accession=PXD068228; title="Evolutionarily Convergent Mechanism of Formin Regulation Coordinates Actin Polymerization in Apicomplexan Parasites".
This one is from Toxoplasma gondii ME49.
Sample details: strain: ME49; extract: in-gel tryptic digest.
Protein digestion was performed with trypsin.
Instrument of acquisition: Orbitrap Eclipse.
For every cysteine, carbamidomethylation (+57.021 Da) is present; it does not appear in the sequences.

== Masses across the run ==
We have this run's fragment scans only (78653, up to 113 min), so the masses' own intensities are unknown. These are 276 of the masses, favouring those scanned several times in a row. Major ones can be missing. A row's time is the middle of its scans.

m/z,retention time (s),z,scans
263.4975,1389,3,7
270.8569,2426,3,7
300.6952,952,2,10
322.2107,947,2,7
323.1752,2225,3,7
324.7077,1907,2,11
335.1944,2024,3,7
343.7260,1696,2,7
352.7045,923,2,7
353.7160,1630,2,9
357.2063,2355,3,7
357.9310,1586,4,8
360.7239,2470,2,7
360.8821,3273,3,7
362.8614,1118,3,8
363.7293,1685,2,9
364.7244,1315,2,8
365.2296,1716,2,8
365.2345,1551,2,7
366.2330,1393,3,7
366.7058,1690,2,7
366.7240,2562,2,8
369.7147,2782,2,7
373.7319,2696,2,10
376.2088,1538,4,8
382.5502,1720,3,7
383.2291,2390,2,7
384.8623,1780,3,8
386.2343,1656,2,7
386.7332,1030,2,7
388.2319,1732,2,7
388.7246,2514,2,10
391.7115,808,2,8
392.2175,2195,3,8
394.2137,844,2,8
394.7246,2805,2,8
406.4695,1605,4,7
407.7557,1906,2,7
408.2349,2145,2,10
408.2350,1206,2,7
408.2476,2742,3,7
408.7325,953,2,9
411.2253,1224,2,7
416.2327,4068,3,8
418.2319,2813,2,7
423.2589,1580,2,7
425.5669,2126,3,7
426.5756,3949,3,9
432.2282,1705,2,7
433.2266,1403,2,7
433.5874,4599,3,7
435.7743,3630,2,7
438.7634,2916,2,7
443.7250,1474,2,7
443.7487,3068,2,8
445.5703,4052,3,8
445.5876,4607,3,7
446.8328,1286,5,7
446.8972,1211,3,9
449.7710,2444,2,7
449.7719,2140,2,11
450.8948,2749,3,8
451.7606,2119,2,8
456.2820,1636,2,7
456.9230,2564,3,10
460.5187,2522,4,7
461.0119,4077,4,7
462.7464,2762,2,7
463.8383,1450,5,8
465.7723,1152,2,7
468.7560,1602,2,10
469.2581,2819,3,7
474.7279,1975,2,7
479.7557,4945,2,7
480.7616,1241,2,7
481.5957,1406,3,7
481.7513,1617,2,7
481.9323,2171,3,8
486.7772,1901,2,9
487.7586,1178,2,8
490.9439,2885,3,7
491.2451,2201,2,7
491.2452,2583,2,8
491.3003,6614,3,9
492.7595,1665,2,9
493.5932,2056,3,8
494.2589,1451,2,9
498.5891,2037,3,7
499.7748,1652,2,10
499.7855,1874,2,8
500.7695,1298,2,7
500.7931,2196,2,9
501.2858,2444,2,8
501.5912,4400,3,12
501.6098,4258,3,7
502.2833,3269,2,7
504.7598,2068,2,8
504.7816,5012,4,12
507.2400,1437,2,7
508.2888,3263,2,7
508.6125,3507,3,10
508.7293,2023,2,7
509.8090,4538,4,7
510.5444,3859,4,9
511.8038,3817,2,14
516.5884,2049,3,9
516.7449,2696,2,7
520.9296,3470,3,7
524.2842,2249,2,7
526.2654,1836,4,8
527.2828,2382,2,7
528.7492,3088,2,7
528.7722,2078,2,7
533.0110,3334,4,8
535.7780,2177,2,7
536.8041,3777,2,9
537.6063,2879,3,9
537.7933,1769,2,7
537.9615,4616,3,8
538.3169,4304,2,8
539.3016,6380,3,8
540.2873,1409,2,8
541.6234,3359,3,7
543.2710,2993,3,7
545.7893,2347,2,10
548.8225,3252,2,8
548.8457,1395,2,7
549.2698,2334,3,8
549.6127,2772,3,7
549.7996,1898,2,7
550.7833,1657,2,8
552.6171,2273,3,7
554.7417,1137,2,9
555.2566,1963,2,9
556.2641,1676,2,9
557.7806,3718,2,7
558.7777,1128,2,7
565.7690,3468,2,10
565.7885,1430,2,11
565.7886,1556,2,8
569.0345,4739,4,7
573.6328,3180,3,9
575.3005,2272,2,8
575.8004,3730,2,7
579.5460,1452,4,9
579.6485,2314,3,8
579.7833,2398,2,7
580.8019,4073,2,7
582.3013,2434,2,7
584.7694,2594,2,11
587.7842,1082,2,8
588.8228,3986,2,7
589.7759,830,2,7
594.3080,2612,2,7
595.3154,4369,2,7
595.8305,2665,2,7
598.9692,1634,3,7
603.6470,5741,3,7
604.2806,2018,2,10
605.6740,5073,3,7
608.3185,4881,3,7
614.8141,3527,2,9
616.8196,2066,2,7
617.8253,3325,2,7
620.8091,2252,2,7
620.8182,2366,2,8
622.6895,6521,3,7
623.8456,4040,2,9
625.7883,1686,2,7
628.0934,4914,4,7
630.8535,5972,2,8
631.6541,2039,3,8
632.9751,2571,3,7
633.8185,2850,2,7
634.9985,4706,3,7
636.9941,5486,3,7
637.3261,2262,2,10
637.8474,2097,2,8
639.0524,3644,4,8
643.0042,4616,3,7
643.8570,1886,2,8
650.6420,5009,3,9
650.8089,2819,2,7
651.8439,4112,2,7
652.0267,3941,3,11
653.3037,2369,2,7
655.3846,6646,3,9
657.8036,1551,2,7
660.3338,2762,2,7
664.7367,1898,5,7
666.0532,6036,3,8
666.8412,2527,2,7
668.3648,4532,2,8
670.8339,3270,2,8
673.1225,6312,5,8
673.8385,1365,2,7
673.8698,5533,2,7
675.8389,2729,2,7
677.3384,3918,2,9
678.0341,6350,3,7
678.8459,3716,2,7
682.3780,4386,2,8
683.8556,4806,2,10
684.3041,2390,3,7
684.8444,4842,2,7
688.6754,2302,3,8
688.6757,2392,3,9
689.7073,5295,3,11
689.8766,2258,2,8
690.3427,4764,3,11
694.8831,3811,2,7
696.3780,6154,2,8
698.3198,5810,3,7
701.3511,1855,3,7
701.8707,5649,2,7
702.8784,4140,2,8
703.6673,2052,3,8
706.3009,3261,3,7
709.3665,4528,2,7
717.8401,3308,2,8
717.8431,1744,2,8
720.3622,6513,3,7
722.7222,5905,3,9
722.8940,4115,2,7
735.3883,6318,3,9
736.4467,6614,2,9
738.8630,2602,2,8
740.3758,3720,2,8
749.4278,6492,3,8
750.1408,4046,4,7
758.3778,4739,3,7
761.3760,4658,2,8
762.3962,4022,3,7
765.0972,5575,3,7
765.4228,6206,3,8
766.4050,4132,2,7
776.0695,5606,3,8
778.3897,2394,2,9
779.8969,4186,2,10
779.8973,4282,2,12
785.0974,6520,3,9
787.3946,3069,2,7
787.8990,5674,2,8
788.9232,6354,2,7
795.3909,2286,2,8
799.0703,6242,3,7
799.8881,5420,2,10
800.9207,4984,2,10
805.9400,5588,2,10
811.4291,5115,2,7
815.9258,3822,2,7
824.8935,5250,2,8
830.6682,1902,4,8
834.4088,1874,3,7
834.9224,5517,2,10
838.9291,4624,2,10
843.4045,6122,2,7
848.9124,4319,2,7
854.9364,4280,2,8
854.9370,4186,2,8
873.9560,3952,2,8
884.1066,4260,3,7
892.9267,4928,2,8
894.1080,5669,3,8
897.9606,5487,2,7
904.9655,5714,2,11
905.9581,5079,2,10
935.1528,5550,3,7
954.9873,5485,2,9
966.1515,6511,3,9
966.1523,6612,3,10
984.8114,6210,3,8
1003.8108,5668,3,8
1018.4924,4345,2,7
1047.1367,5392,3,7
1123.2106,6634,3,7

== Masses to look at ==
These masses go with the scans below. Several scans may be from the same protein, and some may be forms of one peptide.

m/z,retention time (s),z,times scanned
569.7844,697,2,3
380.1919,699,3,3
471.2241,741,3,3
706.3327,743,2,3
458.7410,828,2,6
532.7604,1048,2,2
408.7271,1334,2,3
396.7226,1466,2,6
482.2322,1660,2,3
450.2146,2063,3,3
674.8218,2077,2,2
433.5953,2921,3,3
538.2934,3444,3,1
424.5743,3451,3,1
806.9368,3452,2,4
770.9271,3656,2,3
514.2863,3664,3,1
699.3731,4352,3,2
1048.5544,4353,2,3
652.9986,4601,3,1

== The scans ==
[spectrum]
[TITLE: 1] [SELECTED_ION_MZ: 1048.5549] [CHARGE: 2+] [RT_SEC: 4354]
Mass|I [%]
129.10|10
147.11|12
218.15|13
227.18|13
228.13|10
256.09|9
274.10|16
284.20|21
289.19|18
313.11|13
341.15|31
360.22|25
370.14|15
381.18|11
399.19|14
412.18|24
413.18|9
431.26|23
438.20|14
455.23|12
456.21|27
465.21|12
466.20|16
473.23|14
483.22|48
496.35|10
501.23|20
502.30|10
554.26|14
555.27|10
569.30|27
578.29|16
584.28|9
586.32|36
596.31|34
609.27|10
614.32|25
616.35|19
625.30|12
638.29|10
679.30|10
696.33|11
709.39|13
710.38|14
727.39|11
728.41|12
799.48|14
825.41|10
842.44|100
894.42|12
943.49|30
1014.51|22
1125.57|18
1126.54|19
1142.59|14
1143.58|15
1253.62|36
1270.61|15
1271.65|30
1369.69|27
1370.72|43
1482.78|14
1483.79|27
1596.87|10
Peak annotations: 842.44: y9 | 483.22: b6-H2O | 1253.62: y13-NH3 | 586.32: a7 | 596.31: b7-H2O | 341.15: int PEN | 943.49: y10 | 1369.69: y14 | 360.22: y4 | 614.32: b7 | 412.18: int PENA | 431.26: y5 | 1014.51: y11 | 284.20: int GLL | 501.23: b6 | 616.35: y7 | 289.19: y3 | 1125.57: y12-NH3 | 274.10: int GSE | 1270.61: y13 | 370.14: b5-H2O | 1482.78: y15 | 1142.59: y12 | 554.26: int PENAAA | 473.23: a6 | 313.11: b4-H2O | 227.18: int LL | 709.39: b8-H2O | 218.15: y2 | 147.11: y1 | 727.39: b8 | 502.30: y6 | 129.10: y1-H2O | 228.13: int VQ | 825.41: y9-NH3 | 256.09: int GSE-H2O
Candidate: GGSEGLLLVQQATPENAAAAAK (99%)

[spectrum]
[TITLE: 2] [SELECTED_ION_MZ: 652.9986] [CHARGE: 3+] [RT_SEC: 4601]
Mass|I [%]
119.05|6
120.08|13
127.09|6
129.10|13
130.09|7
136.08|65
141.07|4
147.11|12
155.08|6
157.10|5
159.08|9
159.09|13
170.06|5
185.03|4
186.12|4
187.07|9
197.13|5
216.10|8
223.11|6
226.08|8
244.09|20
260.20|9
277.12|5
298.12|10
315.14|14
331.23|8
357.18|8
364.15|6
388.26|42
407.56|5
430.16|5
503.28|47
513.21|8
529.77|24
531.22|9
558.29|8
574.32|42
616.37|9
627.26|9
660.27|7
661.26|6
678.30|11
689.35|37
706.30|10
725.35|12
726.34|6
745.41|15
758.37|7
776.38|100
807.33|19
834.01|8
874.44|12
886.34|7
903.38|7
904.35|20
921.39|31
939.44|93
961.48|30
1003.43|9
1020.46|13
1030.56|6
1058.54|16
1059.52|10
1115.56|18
Peak annotations: 503.28: y5 | 388.26: y4 | 961.48: y9 | 529.77: y10^2+ | 1115.56: y11 | 1058.54: y10 | 745.41: y7 | 129.10: y1-H2O | 147.11: y1 | 725.35: b7-H2O | 874.44: y8 | 616.37: y6 | 187.07: b2 | 627.26: b6-NH3 | 159.08: a2 | 558.29: y11^2+ | 357.18: int NEL | 130.09: y1-NH3 | 726.34: b7-NH3 | 430.16: b4
Candidate: GENELTVVGPSEEIDAAVK (99%)

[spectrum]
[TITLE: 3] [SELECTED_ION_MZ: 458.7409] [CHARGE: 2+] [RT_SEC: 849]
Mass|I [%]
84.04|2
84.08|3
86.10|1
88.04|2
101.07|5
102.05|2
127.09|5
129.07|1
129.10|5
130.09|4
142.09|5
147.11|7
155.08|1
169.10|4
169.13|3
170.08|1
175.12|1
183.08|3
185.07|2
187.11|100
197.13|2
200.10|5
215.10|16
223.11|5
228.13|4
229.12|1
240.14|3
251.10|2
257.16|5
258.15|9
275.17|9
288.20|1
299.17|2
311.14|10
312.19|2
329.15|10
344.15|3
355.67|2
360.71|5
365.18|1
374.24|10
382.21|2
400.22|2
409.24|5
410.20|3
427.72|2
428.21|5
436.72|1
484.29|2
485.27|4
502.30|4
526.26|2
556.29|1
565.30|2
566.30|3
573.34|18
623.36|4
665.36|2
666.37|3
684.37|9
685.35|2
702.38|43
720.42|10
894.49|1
Peak annotations: 187.11: a2 | 702.38: y6 | 573.34: y5 | 215.10: b2 | 329.15: int EAQ | 374.24: y3 | 311.14: int EAQ-H2O | 684.37: y6-H2O | 258.15: y2-NH3 | 275.17: y2 | 147.11: y1 | 129.10: y1-H2O | 257.16: y2-H2O | 101.07: Q immonium | 200.10: int AQ | 428.21: int VEAQ | 502.30: y4 | 485.27: y4-NH3 | 228.13: int QV | 130.09: y1-NH3 | 344.15: b3 | 84.08: K-NH3 immonium | 685.35: y6-NH3 | 102.05: E immonium | 84.04: E-H2O immonium | 484.29: y4-H2O | 88.04: a1 | 299.17: int AQV | 229.12: int VE
Candidate: DVEAQVQK (99%)

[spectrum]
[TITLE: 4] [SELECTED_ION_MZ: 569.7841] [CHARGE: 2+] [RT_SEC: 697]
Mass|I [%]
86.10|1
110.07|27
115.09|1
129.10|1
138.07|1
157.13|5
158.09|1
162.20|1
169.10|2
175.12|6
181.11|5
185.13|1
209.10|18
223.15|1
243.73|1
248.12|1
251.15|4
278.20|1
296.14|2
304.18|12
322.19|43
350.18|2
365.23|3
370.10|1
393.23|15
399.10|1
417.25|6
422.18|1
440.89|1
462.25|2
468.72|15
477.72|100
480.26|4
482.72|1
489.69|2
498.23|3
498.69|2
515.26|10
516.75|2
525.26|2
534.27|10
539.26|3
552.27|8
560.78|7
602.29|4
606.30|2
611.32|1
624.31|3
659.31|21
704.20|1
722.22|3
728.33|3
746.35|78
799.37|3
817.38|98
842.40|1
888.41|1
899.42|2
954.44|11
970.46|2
Peak annotations: 477.72: y10^2+ | 817.38: y9 | 746.35: y8 | 322.19: b3 | 110.07: H immonium | 659.31: y7 | 209.10: int HA | 468.72: y10-H2O^2+ | 393.23: b4 | 304.18: b3-H2O | 954.44: y10 | 515.26: y5 | 534.27: y11^2+ | 560.78: p-H2O^2+ | 175.12: y1 | 157.13: a2 | 181.11: int HA-CO | 480.26: b5 | 251.15: int LH | 602.29: y6 | 498.23: y5-NH3 | 728.33: y8-H2O | 799.37: y9-H2O | 624.31: b7 | 365.23: a4 | 525.26: y11-H2O^2+ | 296.14: int HAS | 462.25: b5-H2O | 606.30: b7-H2O | 86.10: L/I immonium | 185.13: b2 | 223.15: int LH-CO | 158.09: y1-NH3
Candidate: ALHASGSPGGER (99%)

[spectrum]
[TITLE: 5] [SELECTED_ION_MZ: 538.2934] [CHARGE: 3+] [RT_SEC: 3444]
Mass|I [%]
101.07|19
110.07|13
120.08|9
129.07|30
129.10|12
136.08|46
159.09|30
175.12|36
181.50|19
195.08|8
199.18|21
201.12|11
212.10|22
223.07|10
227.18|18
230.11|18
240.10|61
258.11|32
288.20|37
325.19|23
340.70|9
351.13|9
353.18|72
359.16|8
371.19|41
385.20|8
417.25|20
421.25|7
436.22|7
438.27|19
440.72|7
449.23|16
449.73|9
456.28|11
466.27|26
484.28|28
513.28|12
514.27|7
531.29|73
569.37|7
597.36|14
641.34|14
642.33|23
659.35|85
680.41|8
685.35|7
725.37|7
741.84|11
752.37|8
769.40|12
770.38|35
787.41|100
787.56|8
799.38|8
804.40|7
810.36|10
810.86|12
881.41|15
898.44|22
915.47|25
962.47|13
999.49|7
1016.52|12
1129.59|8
Peak annotations: 787.41: y6 | 659.35: y5 | 531.29: y4 | 353.18: b3-H2O | 240.10: b2-H2O | 371.19: b3 | 288.20: y2 | 175.12: y1 | 770.38: y6-NH3 | 258.11: b2 | 484.28: b4 | 466.27: b4-H2O | 915.47: y7 | 642.33: y5-NH3 | 898.44: y7-NH3 | 199.18: int LI-CO | 417.25: y3 | 101.07: Q immonium | 230.11: a2 | 227.18: int LI | 449.23: y7-H2O^2+ | 641.34: y5-H2O | 597.36: b5 | 769.40: y6-H2O | 513.28: y4-H2O | 456.28: a4 | 1129.59: y9 | 680.41: b6-H2O | 385.20: y6-H2O^2+ | 514.27: y4-NH3 | 999.49: y8-NH3
Candidate: EQLILTQQQNELR (99%)

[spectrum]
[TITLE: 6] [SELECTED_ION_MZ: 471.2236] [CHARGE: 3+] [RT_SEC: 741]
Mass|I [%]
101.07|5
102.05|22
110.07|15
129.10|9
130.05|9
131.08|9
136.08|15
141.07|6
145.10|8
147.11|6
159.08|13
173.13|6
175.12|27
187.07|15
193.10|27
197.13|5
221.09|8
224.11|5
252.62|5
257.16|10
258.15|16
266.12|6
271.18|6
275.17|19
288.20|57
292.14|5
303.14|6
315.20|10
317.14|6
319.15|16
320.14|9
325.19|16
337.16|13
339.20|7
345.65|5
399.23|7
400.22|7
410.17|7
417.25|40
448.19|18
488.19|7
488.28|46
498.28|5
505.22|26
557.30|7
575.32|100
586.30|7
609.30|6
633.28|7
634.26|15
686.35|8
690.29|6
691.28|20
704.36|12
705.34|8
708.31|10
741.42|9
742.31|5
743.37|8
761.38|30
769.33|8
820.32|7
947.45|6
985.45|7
Peak annotations: 575.32: y5 | 288.20: y2 | 488.28: y4 | 417.25: y3 | 761.38: y7 | 175.12: y1 | 505.22: b5-NH3 | 102.05: E immonium | 691.28: b7-NH3 | 448.19: b4-NH3 | 319.15: b3-H2O | 634.26: b6-NH3 | 187.07: int GE | 110.07: H immonium | 159.08: int SA | 337.16: b3 | 704.36: y6 | 708.31: b7 | 320.14: b3-NH3 | 131.08: int SA-CO | 743.37: y7-H2O | 686.35: y6-H2O | 633.28: b6-H2O | 400.22: y3-NH3 | 820.32: b8-NH3 | 410.17: b8-H2O^2+ | 557.30: y5-H2O | 399.23: y3-H2O | 690.29: b7-H2O | 317.14: b6-H2O^2+ | 947.45: y9 | 141.07: int SA-H2O | 271.18: y2-NH3 | 266.12: int HQ | 101.07: a1 | 345.65: b7-H2O^2+ | 252.62: b5-H2O^2+ | 224.11: b4-H2O^2+
Candidate: QAHQGEGESAEIR (99%)

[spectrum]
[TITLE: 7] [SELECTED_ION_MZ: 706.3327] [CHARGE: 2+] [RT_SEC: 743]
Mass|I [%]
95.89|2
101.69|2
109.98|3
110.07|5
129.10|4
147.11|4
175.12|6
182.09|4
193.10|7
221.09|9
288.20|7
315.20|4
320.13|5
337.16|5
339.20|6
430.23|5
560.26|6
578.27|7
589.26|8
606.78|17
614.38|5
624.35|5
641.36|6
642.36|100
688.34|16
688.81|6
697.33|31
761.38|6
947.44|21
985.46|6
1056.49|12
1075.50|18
The same neutral mass as scan 6, in a different charge state and at about the same time. Shared peaks include that scan's b3, y1, y2, y7 and y9.
Peak annotations: 697.33: p-H2O^2+ | 947.44: y9 | 1075.50: y10 | 606.78: y11^2+ | 288.20: y2 | 175.12: y1 | 761.38: y7 | 110.07: H immonium | 337.16: b3 | 320.13: b3-NH3 | 182.09: b2-H2O
Candidate: QAHQGEGESAEIR (99%)

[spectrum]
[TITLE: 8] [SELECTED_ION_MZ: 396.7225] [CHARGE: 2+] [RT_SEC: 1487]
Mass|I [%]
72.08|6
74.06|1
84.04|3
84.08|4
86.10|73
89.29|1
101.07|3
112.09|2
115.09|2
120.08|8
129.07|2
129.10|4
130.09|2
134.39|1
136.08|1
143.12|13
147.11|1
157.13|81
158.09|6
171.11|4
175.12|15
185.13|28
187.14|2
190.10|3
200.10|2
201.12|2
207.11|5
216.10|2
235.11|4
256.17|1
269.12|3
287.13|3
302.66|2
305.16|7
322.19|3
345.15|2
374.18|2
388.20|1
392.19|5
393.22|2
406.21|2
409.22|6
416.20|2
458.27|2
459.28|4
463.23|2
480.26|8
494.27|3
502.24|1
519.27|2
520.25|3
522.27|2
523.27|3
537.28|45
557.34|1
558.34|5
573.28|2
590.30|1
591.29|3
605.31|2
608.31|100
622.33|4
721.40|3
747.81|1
Peak annotations: 608.31: y6 | 157.13: a2 | 86.10: L/I immonium | 537.28: y5 | 185.13: b2 | 175.12: y1 | 480.26: y4 | 120.08: F immonium | 305.16: y2-NH3 | 158.09: y1-NH3 | 409.22: y3 | 207.11: int SF-CO | 392.19: y3-NH3 | 235.11: int SF | 322.19: y2 | 101.07: int AG-CO | 591.29: y6-NH3 | 721.40: y7 | 287.13: int AGAS | 520.25: y5-NH3 | 200.10: int AGA | 129.07: int AG | 519.27: y5-H2O | 112.09: R-NH3 immonium | 463.23: y4-NH3 | 216.10: int GAS | 590.30: y6-H2O | 256.17: b3
Candidate: ALAGASFR (99%)

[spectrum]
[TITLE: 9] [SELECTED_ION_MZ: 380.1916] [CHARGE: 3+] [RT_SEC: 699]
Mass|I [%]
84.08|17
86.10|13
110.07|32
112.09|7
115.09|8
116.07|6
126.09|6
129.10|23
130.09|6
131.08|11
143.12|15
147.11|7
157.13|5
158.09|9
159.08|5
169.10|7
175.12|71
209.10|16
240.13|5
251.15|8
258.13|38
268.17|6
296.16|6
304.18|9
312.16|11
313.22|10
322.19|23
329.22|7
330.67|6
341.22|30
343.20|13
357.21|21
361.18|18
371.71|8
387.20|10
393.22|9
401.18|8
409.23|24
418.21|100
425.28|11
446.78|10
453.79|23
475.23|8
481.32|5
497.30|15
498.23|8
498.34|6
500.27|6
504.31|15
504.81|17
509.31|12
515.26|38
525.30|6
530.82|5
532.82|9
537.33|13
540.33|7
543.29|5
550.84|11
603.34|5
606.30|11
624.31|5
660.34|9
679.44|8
Same neutral mass as scan 4, in a different charge state and at about the same time. Shared peaks include that scan's b3, b4, b7, y1 and y5.
Peak annotations: 418.21: y4 | 175.12: y1 | 258.13: y5^2+ | 515.26: y5 | 110.07: H immonium | 322.19: b3 | 361.18: y3 | 209.10: int HA | 86.10: L/I immonium | 131.08: int AS-CO | 606.30: b7-H2O | 304.18: b3-H2O | 393.22: b4 | 158.09: y1-NH3 | 498.23: y5-NH3 | 251.15: int LH | 401.18: y4-NH3 | 112.09: R-NH3 immonium | 157.13: a2 | 159.08: int AS | 624.31: b7
Candidate: ALHASGSPGGER (99%)

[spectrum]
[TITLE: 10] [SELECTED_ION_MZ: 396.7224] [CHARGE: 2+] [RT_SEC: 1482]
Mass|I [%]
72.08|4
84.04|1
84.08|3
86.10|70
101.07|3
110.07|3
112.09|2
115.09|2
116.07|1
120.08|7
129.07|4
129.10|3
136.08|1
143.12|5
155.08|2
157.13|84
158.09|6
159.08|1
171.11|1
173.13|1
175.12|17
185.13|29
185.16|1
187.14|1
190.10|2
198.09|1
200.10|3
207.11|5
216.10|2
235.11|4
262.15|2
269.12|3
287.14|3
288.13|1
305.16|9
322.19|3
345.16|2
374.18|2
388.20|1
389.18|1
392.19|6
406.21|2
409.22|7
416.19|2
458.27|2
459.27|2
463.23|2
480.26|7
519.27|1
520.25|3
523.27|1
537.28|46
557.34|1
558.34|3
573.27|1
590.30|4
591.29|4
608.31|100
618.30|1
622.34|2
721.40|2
Same precursor as scan 8 and at about the same time. Recurring here: scan 8's b2, y1, y2, y3, y4, y5, y6 and y7.
Peak annotations: 608.31: y6 | 157.13: a2 | 86.10: L/I immonium | 537.28: y5 | 185.13: b2 | 175.12: y1 | 305.16: y2-NH3 | 409.22: y3 | 120.08: F immonium | 480.26: y4 | 392.19: y3-NH3 | 158.09: y1-NH3 | 207.11: int SF-CO | 591.29: y6-NH3 | 235.11: int SF | 129.07: int AG | 590.30: y6-H2O | 322.19: y2 | 200.10: int AGA | 287.14: int AGAS | 101.07: int AG-CO | 520.25: y5-NH3 | 721.40: y7 | 216.10: int GAS | 463.23: y4-NH3 | 112.09: R-NH3 immonium | 159.08: int AS | 519.27: y5-H2O | 198.09: int GAS-H2O
Candidate: ALAGASFR (99%)

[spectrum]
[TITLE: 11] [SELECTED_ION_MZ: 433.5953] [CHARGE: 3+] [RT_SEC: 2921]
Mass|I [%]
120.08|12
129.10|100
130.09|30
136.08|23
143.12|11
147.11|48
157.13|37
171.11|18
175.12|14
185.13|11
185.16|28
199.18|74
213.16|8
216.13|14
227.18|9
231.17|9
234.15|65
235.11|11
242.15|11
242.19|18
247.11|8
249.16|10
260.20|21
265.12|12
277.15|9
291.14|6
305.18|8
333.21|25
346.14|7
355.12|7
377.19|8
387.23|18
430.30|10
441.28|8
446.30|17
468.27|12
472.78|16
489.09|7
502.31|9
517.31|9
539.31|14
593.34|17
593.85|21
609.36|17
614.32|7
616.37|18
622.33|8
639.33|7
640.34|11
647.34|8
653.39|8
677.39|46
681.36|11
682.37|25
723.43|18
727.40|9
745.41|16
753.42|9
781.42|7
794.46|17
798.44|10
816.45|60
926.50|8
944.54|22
Peak annotations: 129.10: y1-H2O | 816.45: y8 | 147.11: y1 | 130.09: y1-NH3 | 944.54: y9 | 593.85: y12^2+ iso1 | 260.20: y2 | 616.37: y6 | 171.11: b2 | 242.19: y2-H2O | 593.34: y12^2+ | 745.41: y7 | 472.78: y9^2+ | 143.12: a2 | 242.15: b3 | 430.30: y4 | 798.44: y8-H2O | 727.40: y7-H2O | 926.50: b10
Candidate: LGALKAEGEGLLK (99%)
Another precursor seems to contribute: VIEYAALAHGVR, 3+, precursor 433.58. Ions: 175.12: y1 | 213.16: b2 | 468.27: y4 | 539.31: y5 | 647.34: b6 | 723.43: y7 | 794.46: y8

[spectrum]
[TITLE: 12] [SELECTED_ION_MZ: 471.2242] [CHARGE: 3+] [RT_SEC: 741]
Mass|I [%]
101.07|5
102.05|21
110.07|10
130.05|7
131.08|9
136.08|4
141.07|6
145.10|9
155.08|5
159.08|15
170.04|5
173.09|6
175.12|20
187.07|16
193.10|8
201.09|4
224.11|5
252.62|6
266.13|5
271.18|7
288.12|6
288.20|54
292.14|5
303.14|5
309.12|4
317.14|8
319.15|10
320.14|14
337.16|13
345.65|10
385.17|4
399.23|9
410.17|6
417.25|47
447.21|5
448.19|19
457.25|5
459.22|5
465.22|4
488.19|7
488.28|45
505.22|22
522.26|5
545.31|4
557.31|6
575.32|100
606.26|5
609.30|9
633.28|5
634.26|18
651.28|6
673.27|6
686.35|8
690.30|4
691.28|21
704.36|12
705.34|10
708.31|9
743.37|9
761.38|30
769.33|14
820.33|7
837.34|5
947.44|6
The same neutral mass as scan 7, at another charge and at about the same time. Shared peaks include scan 7's b3, y1, y2, y7 and y9.
Peak annotations: 575.32: y5 | 288.20: y2 | 417.25: y3 | 488.28: y4 | 761.38: y7 | 505.22: b5-NH3 | 102.05: E immonium | 691.28: b7-NH3 | 175.12: y1 | 448.19: b4-NH3 | 634.26: b6-NH3 | 187.07: int GE | 159.08: int SA | 320.14: b3-NH3 | 337.16: b3 | 704.36: y6 | 110.07: H immonium | 319.15: b3-H2O | 345.65: b7-H2O^2+ | 131.08: int SA-CO | 399.23: y3-H2O | 743.37: y7-H2O | 708.31: b7 | 317.14: b6-H2O^2+ | 686.35: y6-H2O | 820.33: b8-NH3 | 271.18: y2-NH3 | 173.09: int AE-CO | 651.28: b6 | 288.12: int ESA | 410.17: b8-H2O^2+ | 947.44: y9 | 141.07: int SA-H2O | 557.31: y5-H2O | 252.62: b5-H2O^2+ | 101.07: a1 | 224.11: b4-H2O^2+ | 633.28: b6-H2O | 266.13: int HQ | 837.34: b8 | 447.21: b4-H2O | 690.30: b7-H2O | 465.22: b4 | 201.09: int AE
Candidate: QAHQGEGESAEIR (99%)

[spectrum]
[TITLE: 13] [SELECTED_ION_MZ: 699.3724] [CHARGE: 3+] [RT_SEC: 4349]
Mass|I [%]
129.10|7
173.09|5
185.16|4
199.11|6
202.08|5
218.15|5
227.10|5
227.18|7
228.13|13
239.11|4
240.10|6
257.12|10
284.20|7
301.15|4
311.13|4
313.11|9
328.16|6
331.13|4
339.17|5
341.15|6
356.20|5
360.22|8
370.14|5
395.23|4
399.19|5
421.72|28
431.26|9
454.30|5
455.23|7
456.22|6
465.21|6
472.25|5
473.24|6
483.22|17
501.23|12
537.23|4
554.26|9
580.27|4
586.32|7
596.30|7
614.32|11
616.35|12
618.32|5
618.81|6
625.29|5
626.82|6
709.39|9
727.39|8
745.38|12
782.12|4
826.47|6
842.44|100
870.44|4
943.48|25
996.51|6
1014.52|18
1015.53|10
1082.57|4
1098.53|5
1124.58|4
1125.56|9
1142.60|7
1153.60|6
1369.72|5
The same neutral mass as scan 1, at another charge and at about the same time. The peaks in common include scan 1's y4, y5, y7, y9, y10, y11, y12 and y14.
Peak annotations: 842.44: y9 | 421.72: y9^2+ | 943.48: y10 | 1014.52: y11 | 483.22: b6-H2O | 228.13: int VQ | 745.38: y8 | 616.35: y7 | 501.23: b6 | 614.32: b7 | 257.12: int QQ | 313.11: b4-H2O | 554.26: int PENAAA | 431.26: y5 | 1125.56: y12-NH3 | 709.39: b8-H2O | 360.22: y4 | 727.39: b8 | 596.30: b7-H2O | 129.10: y1-H2O | 1142.60: y12 | 227.18: int LL | 284.20: int GLL | 586.32: a7 | 626.82: y13-H2O^2+ | 473.24: a6 | 328.16: int QQA | 341.15: int PEN | 199.11: int TP | 826.47: b9 | 996.51: y11-H2O | 173.09: int AT | 356.20: int VQQ | 202.08: b3 | 472.25: y10^2+ | 399.19: int ATPE | 218.15: y2 | 370.14: b5-H2O | 454.30: int LLVQ | 1369.72: y14 | 227.10: int PE | 301.15: int QAT | 1124.58: y12-H2O | 1082.57: b11 | 331.13: b4
Candidate: GGSEGLLLVQQATPENAAAAAK (99%)

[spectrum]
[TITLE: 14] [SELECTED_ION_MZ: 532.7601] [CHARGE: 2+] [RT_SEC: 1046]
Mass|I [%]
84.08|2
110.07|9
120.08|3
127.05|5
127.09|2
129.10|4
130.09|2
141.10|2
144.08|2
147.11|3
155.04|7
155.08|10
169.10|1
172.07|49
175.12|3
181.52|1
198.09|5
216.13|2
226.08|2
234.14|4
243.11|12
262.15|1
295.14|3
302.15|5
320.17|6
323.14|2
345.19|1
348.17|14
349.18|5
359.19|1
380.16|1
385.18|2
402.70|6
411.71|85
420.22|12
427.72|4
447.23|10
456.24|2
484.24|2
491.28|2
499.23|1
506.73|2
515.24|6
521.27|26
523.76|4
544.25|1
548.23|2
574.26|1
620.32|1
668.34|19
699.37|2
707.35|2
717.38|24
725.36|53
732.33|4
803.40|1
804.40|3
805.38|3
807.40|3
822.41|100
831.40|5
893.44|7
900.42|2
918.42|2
Peak annotations: 822.41: y8 | 411.71: y8^2+ | 725.36: y7 | 172.07: b2 | 521.27: y5 | 668.34: y6 | 420.22: y4 | 243.11: b3 | 447.23: y9^2+ | 155.08: int PG | 155.04: b2-NH3 | 893.44: y9 | 402.70: y8-H2O^2+ | 349.18: y3 | 302.15: int PGF | 805.38: y8-NH3 | 804.40: y8-H2O | 120.08: F immonium | 175.12: y1 | 707.35: y7-H2O | 226.08: b3-NH3 | 127.09: int PG-CO | 141.10: int AP-CO | 144.08: a2 | 323.14: b4-NH3 | 169.10: int AP | 380.16: b5-NH3 | 262.15: y2 | 544.25: b6
Candidate: GNAPGFTASSR (99%)

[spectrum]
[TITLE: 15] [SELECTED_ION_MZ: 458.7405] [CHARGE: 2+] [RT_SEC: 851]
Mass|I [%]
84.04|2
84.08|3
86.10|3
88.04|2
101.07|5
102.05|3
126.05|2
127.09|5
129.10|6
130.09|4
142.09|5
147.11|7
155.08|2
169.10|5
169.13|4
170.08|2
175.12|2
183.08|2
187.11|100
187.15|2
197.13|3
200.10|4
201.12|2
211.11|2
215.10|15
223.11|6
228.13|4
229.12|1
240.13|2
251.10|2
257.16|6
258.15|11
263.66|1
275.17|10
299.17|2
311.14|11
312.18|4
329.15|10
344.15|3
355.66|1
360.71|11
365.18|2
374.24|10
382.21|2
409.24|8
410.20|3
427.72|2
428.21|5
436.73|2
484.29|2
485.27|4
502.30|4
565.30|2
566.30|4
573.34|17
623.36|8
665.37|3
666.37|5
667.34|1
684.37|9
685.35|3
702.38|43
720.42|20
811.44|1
Same precursor as scan 3 and at about the same time. Shared peaks include that scan's b2, b3, y1, y2, y3, y4, y5 and y6.
Peak annotations: 187.11: a2 | 702.38: y6 | 573.34: y5 | 215.10: b2 | 311.14: int EAQ-H2O | 258.15: y2-NH3 | 374.24: y3 | 275.17: y2 | 329.15: int EAQ | 684.37: y6-H2O | 147.11: y1 | 257.16: y2-H2O | 129.10: y1-H2O | 101.07: Q immonium | 428.21: int VEAQ | 200.10: int AQ | 502.30: y4 | 485.27: y4-NH3 | 228.13: int QV | 130.09: y1-NH3 | 84.08: K-NH3 immonium | 685.35: y6-NH3 | 102.05: E immonium | 344.15: b3 | 84.04: E-H2O immonium | 299.17: int AQV | 88.04: a1 | 201.12: int VE-CO | 211.11: int VE-H2O | 484.29: y4-H2O | 229.12: int VE
Candidate: DVEAQVQK (99%)

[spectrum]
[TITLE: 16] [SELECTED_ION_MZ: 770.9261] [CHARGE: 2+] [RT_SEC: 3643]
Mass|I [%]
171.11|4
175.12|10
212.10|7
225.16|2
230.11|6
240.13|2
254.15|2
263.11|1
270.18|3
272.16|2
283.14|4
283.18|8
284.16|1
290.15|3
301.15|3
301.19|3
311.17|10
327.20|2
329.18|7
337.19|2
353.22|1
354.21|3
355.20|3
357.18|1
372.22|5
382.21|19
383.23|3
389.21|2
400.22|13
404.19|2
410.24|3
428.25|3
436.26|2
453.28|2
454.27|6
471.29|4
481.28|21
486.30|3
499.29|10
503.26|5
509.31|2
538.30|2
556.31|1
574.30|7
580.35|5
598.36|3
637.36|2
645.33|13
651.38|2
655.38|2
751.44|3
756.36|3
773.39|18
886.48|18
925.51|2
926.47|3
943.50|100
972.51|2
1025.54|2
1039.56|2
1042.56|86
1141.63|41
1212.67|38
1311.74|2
Peak annotations: 943.50: y9 | 1042.56: y10 | 1141.63: y11 | 1212.67: y12 | 481.28: b6-H2O | 382.21: b5-H2O | 773.39: y7 | 886.48: y8 | 400.22: b5 | 645.33: y6 | 499.29: b6 | 175.12: y1 | 311.17: b4-H2O | 212.10: b3-H2O | 574.30: y5 | 329.18: b4 | 230.11: b3 | 580.35: b7-H2O | 372.22: a5 | 503.26: y4 | 171.11: int VA | 471.29: a6 | 270.18: int VAV | 926.47: y9-NH3 | 756.36: y7-NH3 | 301.19: a4 | 290.15: y2 | 598.36: b7 | 1311.74: y13 | 1025.54: y10-NH3 | 327.20: int AVVG | 655.38: b8 | 389.21: y3
Candidate: AGTVAVVGLQAANVDR (99%)

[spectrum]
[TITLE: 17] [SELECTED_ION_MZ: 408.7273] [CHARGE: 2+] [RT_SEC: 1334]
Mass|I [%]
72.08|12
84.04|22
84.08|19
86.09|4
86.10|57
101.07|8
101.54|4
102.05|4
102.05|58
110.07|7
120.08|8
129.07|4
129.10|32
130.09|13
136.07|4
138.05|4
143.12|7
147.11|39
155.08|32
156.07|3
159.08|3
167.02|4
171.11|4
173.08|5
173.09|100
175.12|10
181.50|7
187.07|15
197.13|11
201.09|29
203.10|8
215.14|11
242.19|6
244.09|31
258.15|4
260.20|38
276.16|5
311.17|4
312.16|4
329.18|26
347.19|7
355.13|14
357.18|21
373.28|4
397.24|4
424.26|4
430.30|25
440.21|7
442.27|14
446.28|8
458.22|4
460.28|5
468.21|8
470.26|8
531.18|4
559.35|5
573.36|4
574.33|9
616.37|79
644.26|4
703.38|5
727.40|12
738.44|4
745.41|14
Compared with scan 11, this peptide measures about 482.32 Da lighter. The peaks in common include that scan's y1, y2, y4, y6 and y7.
Peak annotations: 173.09: a2 | 616.37: y6 | 102.05: E immonium | 86.10: L/I immonium | 147.11: y1 | 260.20: y2 | 129.10: y1-H2O | 244.09: int GEG | 201.09: b2 | 430.30: y4 | 84.04: E-H2O immonium | 357.18: int GEGL | 84.08: K-NH3 immonium | 187.07: int EG | 745.41: y7 | 130.09: y1-NH3 | 727.40: y7-H2O | 143.12: int GL-CO | 242.19: y2-H2O | 559.35: y5 | 373.28: y3 | 171.11: int GL | 159.08: int EG-CO
Candidate: AEGEGLLK (99%)

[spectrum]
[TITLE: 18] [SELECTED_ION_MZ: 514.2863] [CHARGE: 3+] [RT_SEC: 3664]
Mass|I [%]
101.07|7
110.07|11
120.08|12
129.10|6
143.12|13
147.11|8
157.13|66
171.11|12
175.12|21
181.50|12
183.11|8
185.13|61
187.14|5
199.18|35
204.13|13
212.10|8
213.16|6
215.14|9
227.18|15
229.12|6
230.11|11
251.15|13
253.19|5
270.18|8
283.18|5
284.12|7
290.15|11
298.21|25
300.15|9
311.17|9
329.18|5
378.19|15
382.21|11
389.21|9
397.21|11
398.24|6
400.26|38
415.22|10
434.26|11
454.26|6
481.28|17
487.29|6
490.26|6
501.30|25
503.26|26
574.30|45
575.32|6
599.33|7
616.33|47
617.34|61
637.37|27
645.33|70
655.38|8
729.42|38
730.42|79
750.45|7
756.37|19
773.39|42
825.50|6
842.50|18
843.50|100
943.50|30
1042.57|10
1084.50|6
The same neutral mass as scan 16, at another charge and at about the same time. Shared peaks include that scan's y2, y3, y4, y5, y6, y7, y9 and y10.
Peak annotations: 645.33: y6 | 574.30: y5 | 773.39: y7 | 943.50: y9 | 637.37: b8-H2O | 503.26: y4 | 175.12: y1 | 756.37: y7-NH3 | 481.28: b6-H2O | 378.19: y7-H2O^2+ | 290.15: y2 | 230.11: b3 | 382.21: b5-H2O | 1042.57: y10 | 389.21: y3 | 311.17: b4-H2O | 212.10: b3-H2O | 270.18: int VAV | 655.38: b8 | 101.07: a2 | 750.45: b9-H2O | 398.24: int VGLQ | 329.18: b4
Candidate: AGTVAVVGLQAANVDR (99%)
Another precursor seems to contribute: ALLIDTPVGK, 2+, precursor 513.81. Ions: 147.11: y1 | 185.13: b2 | 204.13: y2 | 298.21: b3 | 400.26: y4 | 501.30: y5 | 616.33: y6 | 729.42: y7 | 842.50: y8

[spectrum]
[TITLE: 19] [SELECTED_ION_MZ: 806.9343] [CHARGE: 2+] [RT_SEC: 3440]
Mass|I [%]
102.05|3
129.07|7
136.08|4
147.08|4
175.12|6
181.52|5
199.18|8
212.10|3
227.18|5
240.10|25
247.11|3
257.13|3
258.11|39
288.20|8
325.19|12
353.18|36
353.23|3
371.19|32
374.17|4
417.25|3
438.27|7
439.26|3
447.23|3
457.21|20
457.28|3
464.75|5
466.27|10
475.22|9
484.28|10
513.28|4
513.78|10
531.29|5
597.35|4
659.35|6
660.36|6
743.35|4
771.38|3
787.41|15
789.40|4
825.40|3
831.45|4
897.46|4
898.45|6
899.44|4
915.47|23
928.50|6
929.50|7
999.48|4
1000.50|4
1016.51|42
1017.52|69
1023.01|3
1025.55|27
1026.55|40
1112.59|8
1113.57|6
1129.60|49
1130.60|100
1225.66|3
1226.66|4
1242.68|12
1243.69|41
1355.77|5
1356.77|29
Same neutral mass as scan 5, in a different charge state and at about the same time. Recurring here: that scan's y1, y2, y3, y4, y5, y6, y7 and y9.
Peak annotations: 1129.60: y9 | 1016.51: y8 | 258.11: b2 | 353.18: b3-H2O | 371.19: b3 | 240.10: b2-H2O | 915.47: y7 | 787.41: y6 | 1242.68: y10 | 466.27: b4-H2O | 484.28: b4 | 199.18: int LI-CO | 288.20: y2 | 175.12: y1 | 659.35: y5 | 531.29: y4 | 227.18: int LI | 1355.77: y11 | 999.48: y8-NH3 | 513.28: y4-H2O | 897.46: y7-H2O | 1226.66: y10-NH3 iso1 | 417.25: y3 | 102.05: a1 | 1225.66: y10-NH3 | 257.13: int QQ
Candidate: EQLILTQQQNELR (99%)

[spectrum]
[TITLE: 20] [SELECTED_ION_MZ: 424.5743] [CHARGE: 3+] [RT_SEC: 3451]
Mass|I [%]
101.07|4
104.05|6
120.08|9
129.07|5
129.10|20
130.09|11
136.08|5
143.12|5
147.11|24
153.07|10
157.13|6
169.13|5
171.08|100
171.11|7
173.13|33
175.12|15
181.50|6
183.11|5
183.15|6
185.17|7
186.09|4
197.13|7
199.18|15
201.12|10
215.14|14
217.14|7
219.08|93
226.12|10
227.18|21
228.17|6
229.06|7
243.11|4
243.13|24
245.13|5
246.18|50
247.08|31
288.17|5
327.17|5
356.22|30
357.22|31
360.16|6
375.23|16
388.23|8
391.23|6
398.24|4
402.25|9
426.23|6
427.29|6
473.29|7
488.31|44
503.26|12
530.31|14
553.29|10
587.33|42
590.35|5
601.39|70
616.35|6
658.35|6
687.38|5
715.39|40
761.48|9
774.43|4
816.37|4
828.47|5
Peak annotations: 587.33: y6 | 715.39: y8 | 173.13: a2 | 175.12: y1 | 530.31: y5 | 201.12: b2 | 402.25: y3 | 473.29: y4 | 426.23: b5-H2O | 327.17: b4-H2O | 828.47: y9 | 183.11: b2-H2O
Candidate: SIGSVIGAGGANLR (99%)

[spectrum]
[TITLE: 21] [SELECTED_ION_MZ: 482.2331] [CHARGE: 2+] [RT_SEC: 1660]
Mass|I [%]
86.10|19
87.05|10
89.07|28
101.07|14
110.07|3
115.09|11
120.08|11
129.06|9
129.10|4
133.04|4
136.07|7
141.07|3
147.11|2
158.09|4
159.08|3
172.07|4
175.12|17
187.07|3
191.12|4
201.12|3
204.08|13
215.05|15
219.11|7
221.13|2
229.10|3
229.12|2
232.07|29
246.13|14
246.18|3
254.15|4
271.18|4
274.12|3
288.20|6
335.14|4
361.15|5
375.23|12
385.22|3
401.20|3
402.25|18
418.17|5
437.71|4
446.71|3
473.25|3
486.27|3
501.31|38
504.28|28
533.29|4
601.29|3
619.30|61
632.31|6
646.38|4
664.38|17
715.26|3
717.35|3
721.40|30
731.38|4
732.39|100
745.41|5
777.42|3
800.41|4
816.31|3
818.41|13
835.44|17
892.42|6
Peak annotations: 732.39: y6 | 619.30: y5 | 232.07: b2 | 504.28: y4 | 86.10: L/I immonium | 175.12: y1 | 246.13: int CL-CO | 204.08: a2 | 375.23: y3 | 892.42: y7 | 288.20: y2 | 133.04: C(cam) immonium | 158.09: y1-NH3 | 271.18: y2-NH3 | 437.71: y7-H2O^2+ | 601.29: y5-H2O | 446.71: y7^2+ | 486.27: y4-H2O | 274.12: int CL | 201.12: int SL | 229.12: int LD
Candidate: ACLDESLR (99%)

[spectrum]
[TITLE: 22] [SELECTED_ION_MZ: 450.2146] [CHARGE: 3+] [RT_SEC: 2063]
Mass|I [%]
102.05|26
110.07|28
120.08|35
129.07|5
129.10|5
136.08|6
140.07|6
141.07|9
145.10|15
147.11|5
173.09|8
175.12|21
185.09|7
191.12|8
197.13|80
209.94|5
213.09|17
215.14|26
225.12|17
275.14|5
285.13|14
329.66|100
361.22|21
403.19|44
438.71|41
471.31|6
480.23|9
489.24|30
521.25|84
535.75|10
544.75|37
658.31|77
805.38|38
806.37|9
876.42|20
Peak annotations: 329.66: y5^2+ | 521.25: y4 | 658.31: y5 | 403.19: y6^2+ | 438.71: y7^2+ | 805.38: y6 | 544.75: y9-H2O^2+ | 120.08: F immonium | 489.24: y8^2+ | 110.07: H immonium | 102.05: a1 | 215.14: a2 | 361.22: y3 | 175.12: y1 | 876.42: y7 | 225.12: b2-H2O | 145.10: int TA-CO | 285.13: int FH | 480.23: y8-H2O^2+ | 173.09: int TA
Candidate: ELETAFHCSVR (99%)

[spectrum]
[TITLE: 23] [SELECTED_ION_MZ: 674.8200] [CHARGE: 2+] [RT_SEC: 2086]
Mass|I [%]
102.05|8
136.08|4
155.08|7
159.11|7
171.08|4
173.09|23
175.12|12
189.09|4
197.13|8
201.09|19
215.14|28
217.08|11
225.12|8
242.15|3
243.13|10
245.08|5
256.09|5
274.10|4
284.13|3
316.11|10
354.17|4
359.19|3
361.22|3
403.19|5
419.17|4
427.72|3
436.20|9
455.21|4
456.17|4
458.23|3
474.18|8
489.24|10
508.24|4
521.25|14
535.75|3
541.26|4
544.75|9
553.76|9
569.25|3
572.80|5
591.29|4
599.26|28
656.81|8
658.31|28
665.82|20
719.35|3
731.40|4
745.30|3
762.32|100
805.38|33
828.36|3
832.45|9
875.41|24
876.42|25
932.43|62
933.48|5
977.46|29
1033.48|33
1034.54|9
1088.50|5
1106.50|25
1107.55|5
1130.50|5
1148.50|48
Same neutral mass as scan 22, in a different charge state and at about the same time. Recurring here: that scan's y1, y3, y4, y5, y6, y6^2+, y7 and y8^2+.
Peak annotations: 805.38: y6 | 977.46: y8 | 658.31: y5 | 215.14: a2 | 876.42: y7 | 1106.50: y9 | 665.82: p-H2O^2+ | 521.25: y4 | 175.12: y1 | 489.24: y8^2+ | 243.13: b2 | 544.75: y9-H2O^2+ | 553.76: y9^2+ | 225.12: b2-H2O | 102.05: a1 | 403.19: y6^2+ | 1088.50: y9-H2O | 354.17: b3-H2O | 455.21: b4-H2O | 361.22: y3
Candidate: ELETAFHCSVR (99%)

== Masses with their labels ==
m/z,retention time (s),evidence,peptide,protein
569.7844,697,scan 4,ALHASGSPGGER,FUBP2
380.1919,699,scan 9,ALHASGSPGGER,FUBP2
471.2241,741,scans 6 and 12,QAHQGEGESAEIR,FUBP2
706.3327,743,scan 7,QAHQGEGESAEIR,FUBP2
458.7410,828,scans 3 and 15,DVEAQVQK,FUBP2
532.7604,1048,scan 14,GNAPGFTASSR,FUBP2
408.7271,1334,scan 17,AEGEGLLK,FUBP2
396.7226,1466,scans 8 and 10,ALAGASFR,FUBP2
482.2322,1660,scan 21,ACLDESLR,FUBP2
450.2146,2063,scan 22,ELETAFHCSVR,FUBP2
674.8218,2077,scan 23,ELETAFHCSVR,FUBP2
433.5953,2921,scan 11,LGALKAEGEGLLK,FUBP2
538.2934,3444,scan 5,EQLILTQQQNELR,FUBP2
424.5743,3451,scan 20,SIGSVIGAGGANLR,FUBP2
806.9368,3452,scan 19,EQLILTQQQNELR,FUBP2
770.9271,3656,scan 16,AGTVAVVGLQAANVDR,FUBP2
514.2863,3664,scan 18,AGTVAVVGLQAANVDR,FUBP2
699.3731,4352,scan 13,GGSEGLLLVQQATPENAAAAAK,FUBP2
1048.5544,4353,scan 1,GGSEGLLLVQQATPENAAAAAK,FUBP2
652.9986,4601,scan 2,GENELTVVGPSEEIDAAVK,FUBP2

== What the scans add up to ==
- Scans 1, 2, 3, 4, 5, 6, 7, 8, 9, 10, 11, 12, 13, 14, 15, 16, 17, 18, 19, 20, 21, 22 and 23: 14 peptides of FUSE-binding protein 2 / KH-type splicing regulatory protein (FUBP2, A0A125YI48). These scans cover residues 180-187, 195-215, 222-234, 240-264, 363-378, 406-419, 485-492, 497-507, 511-532, 559-569 and 579-597 of its 941 residues.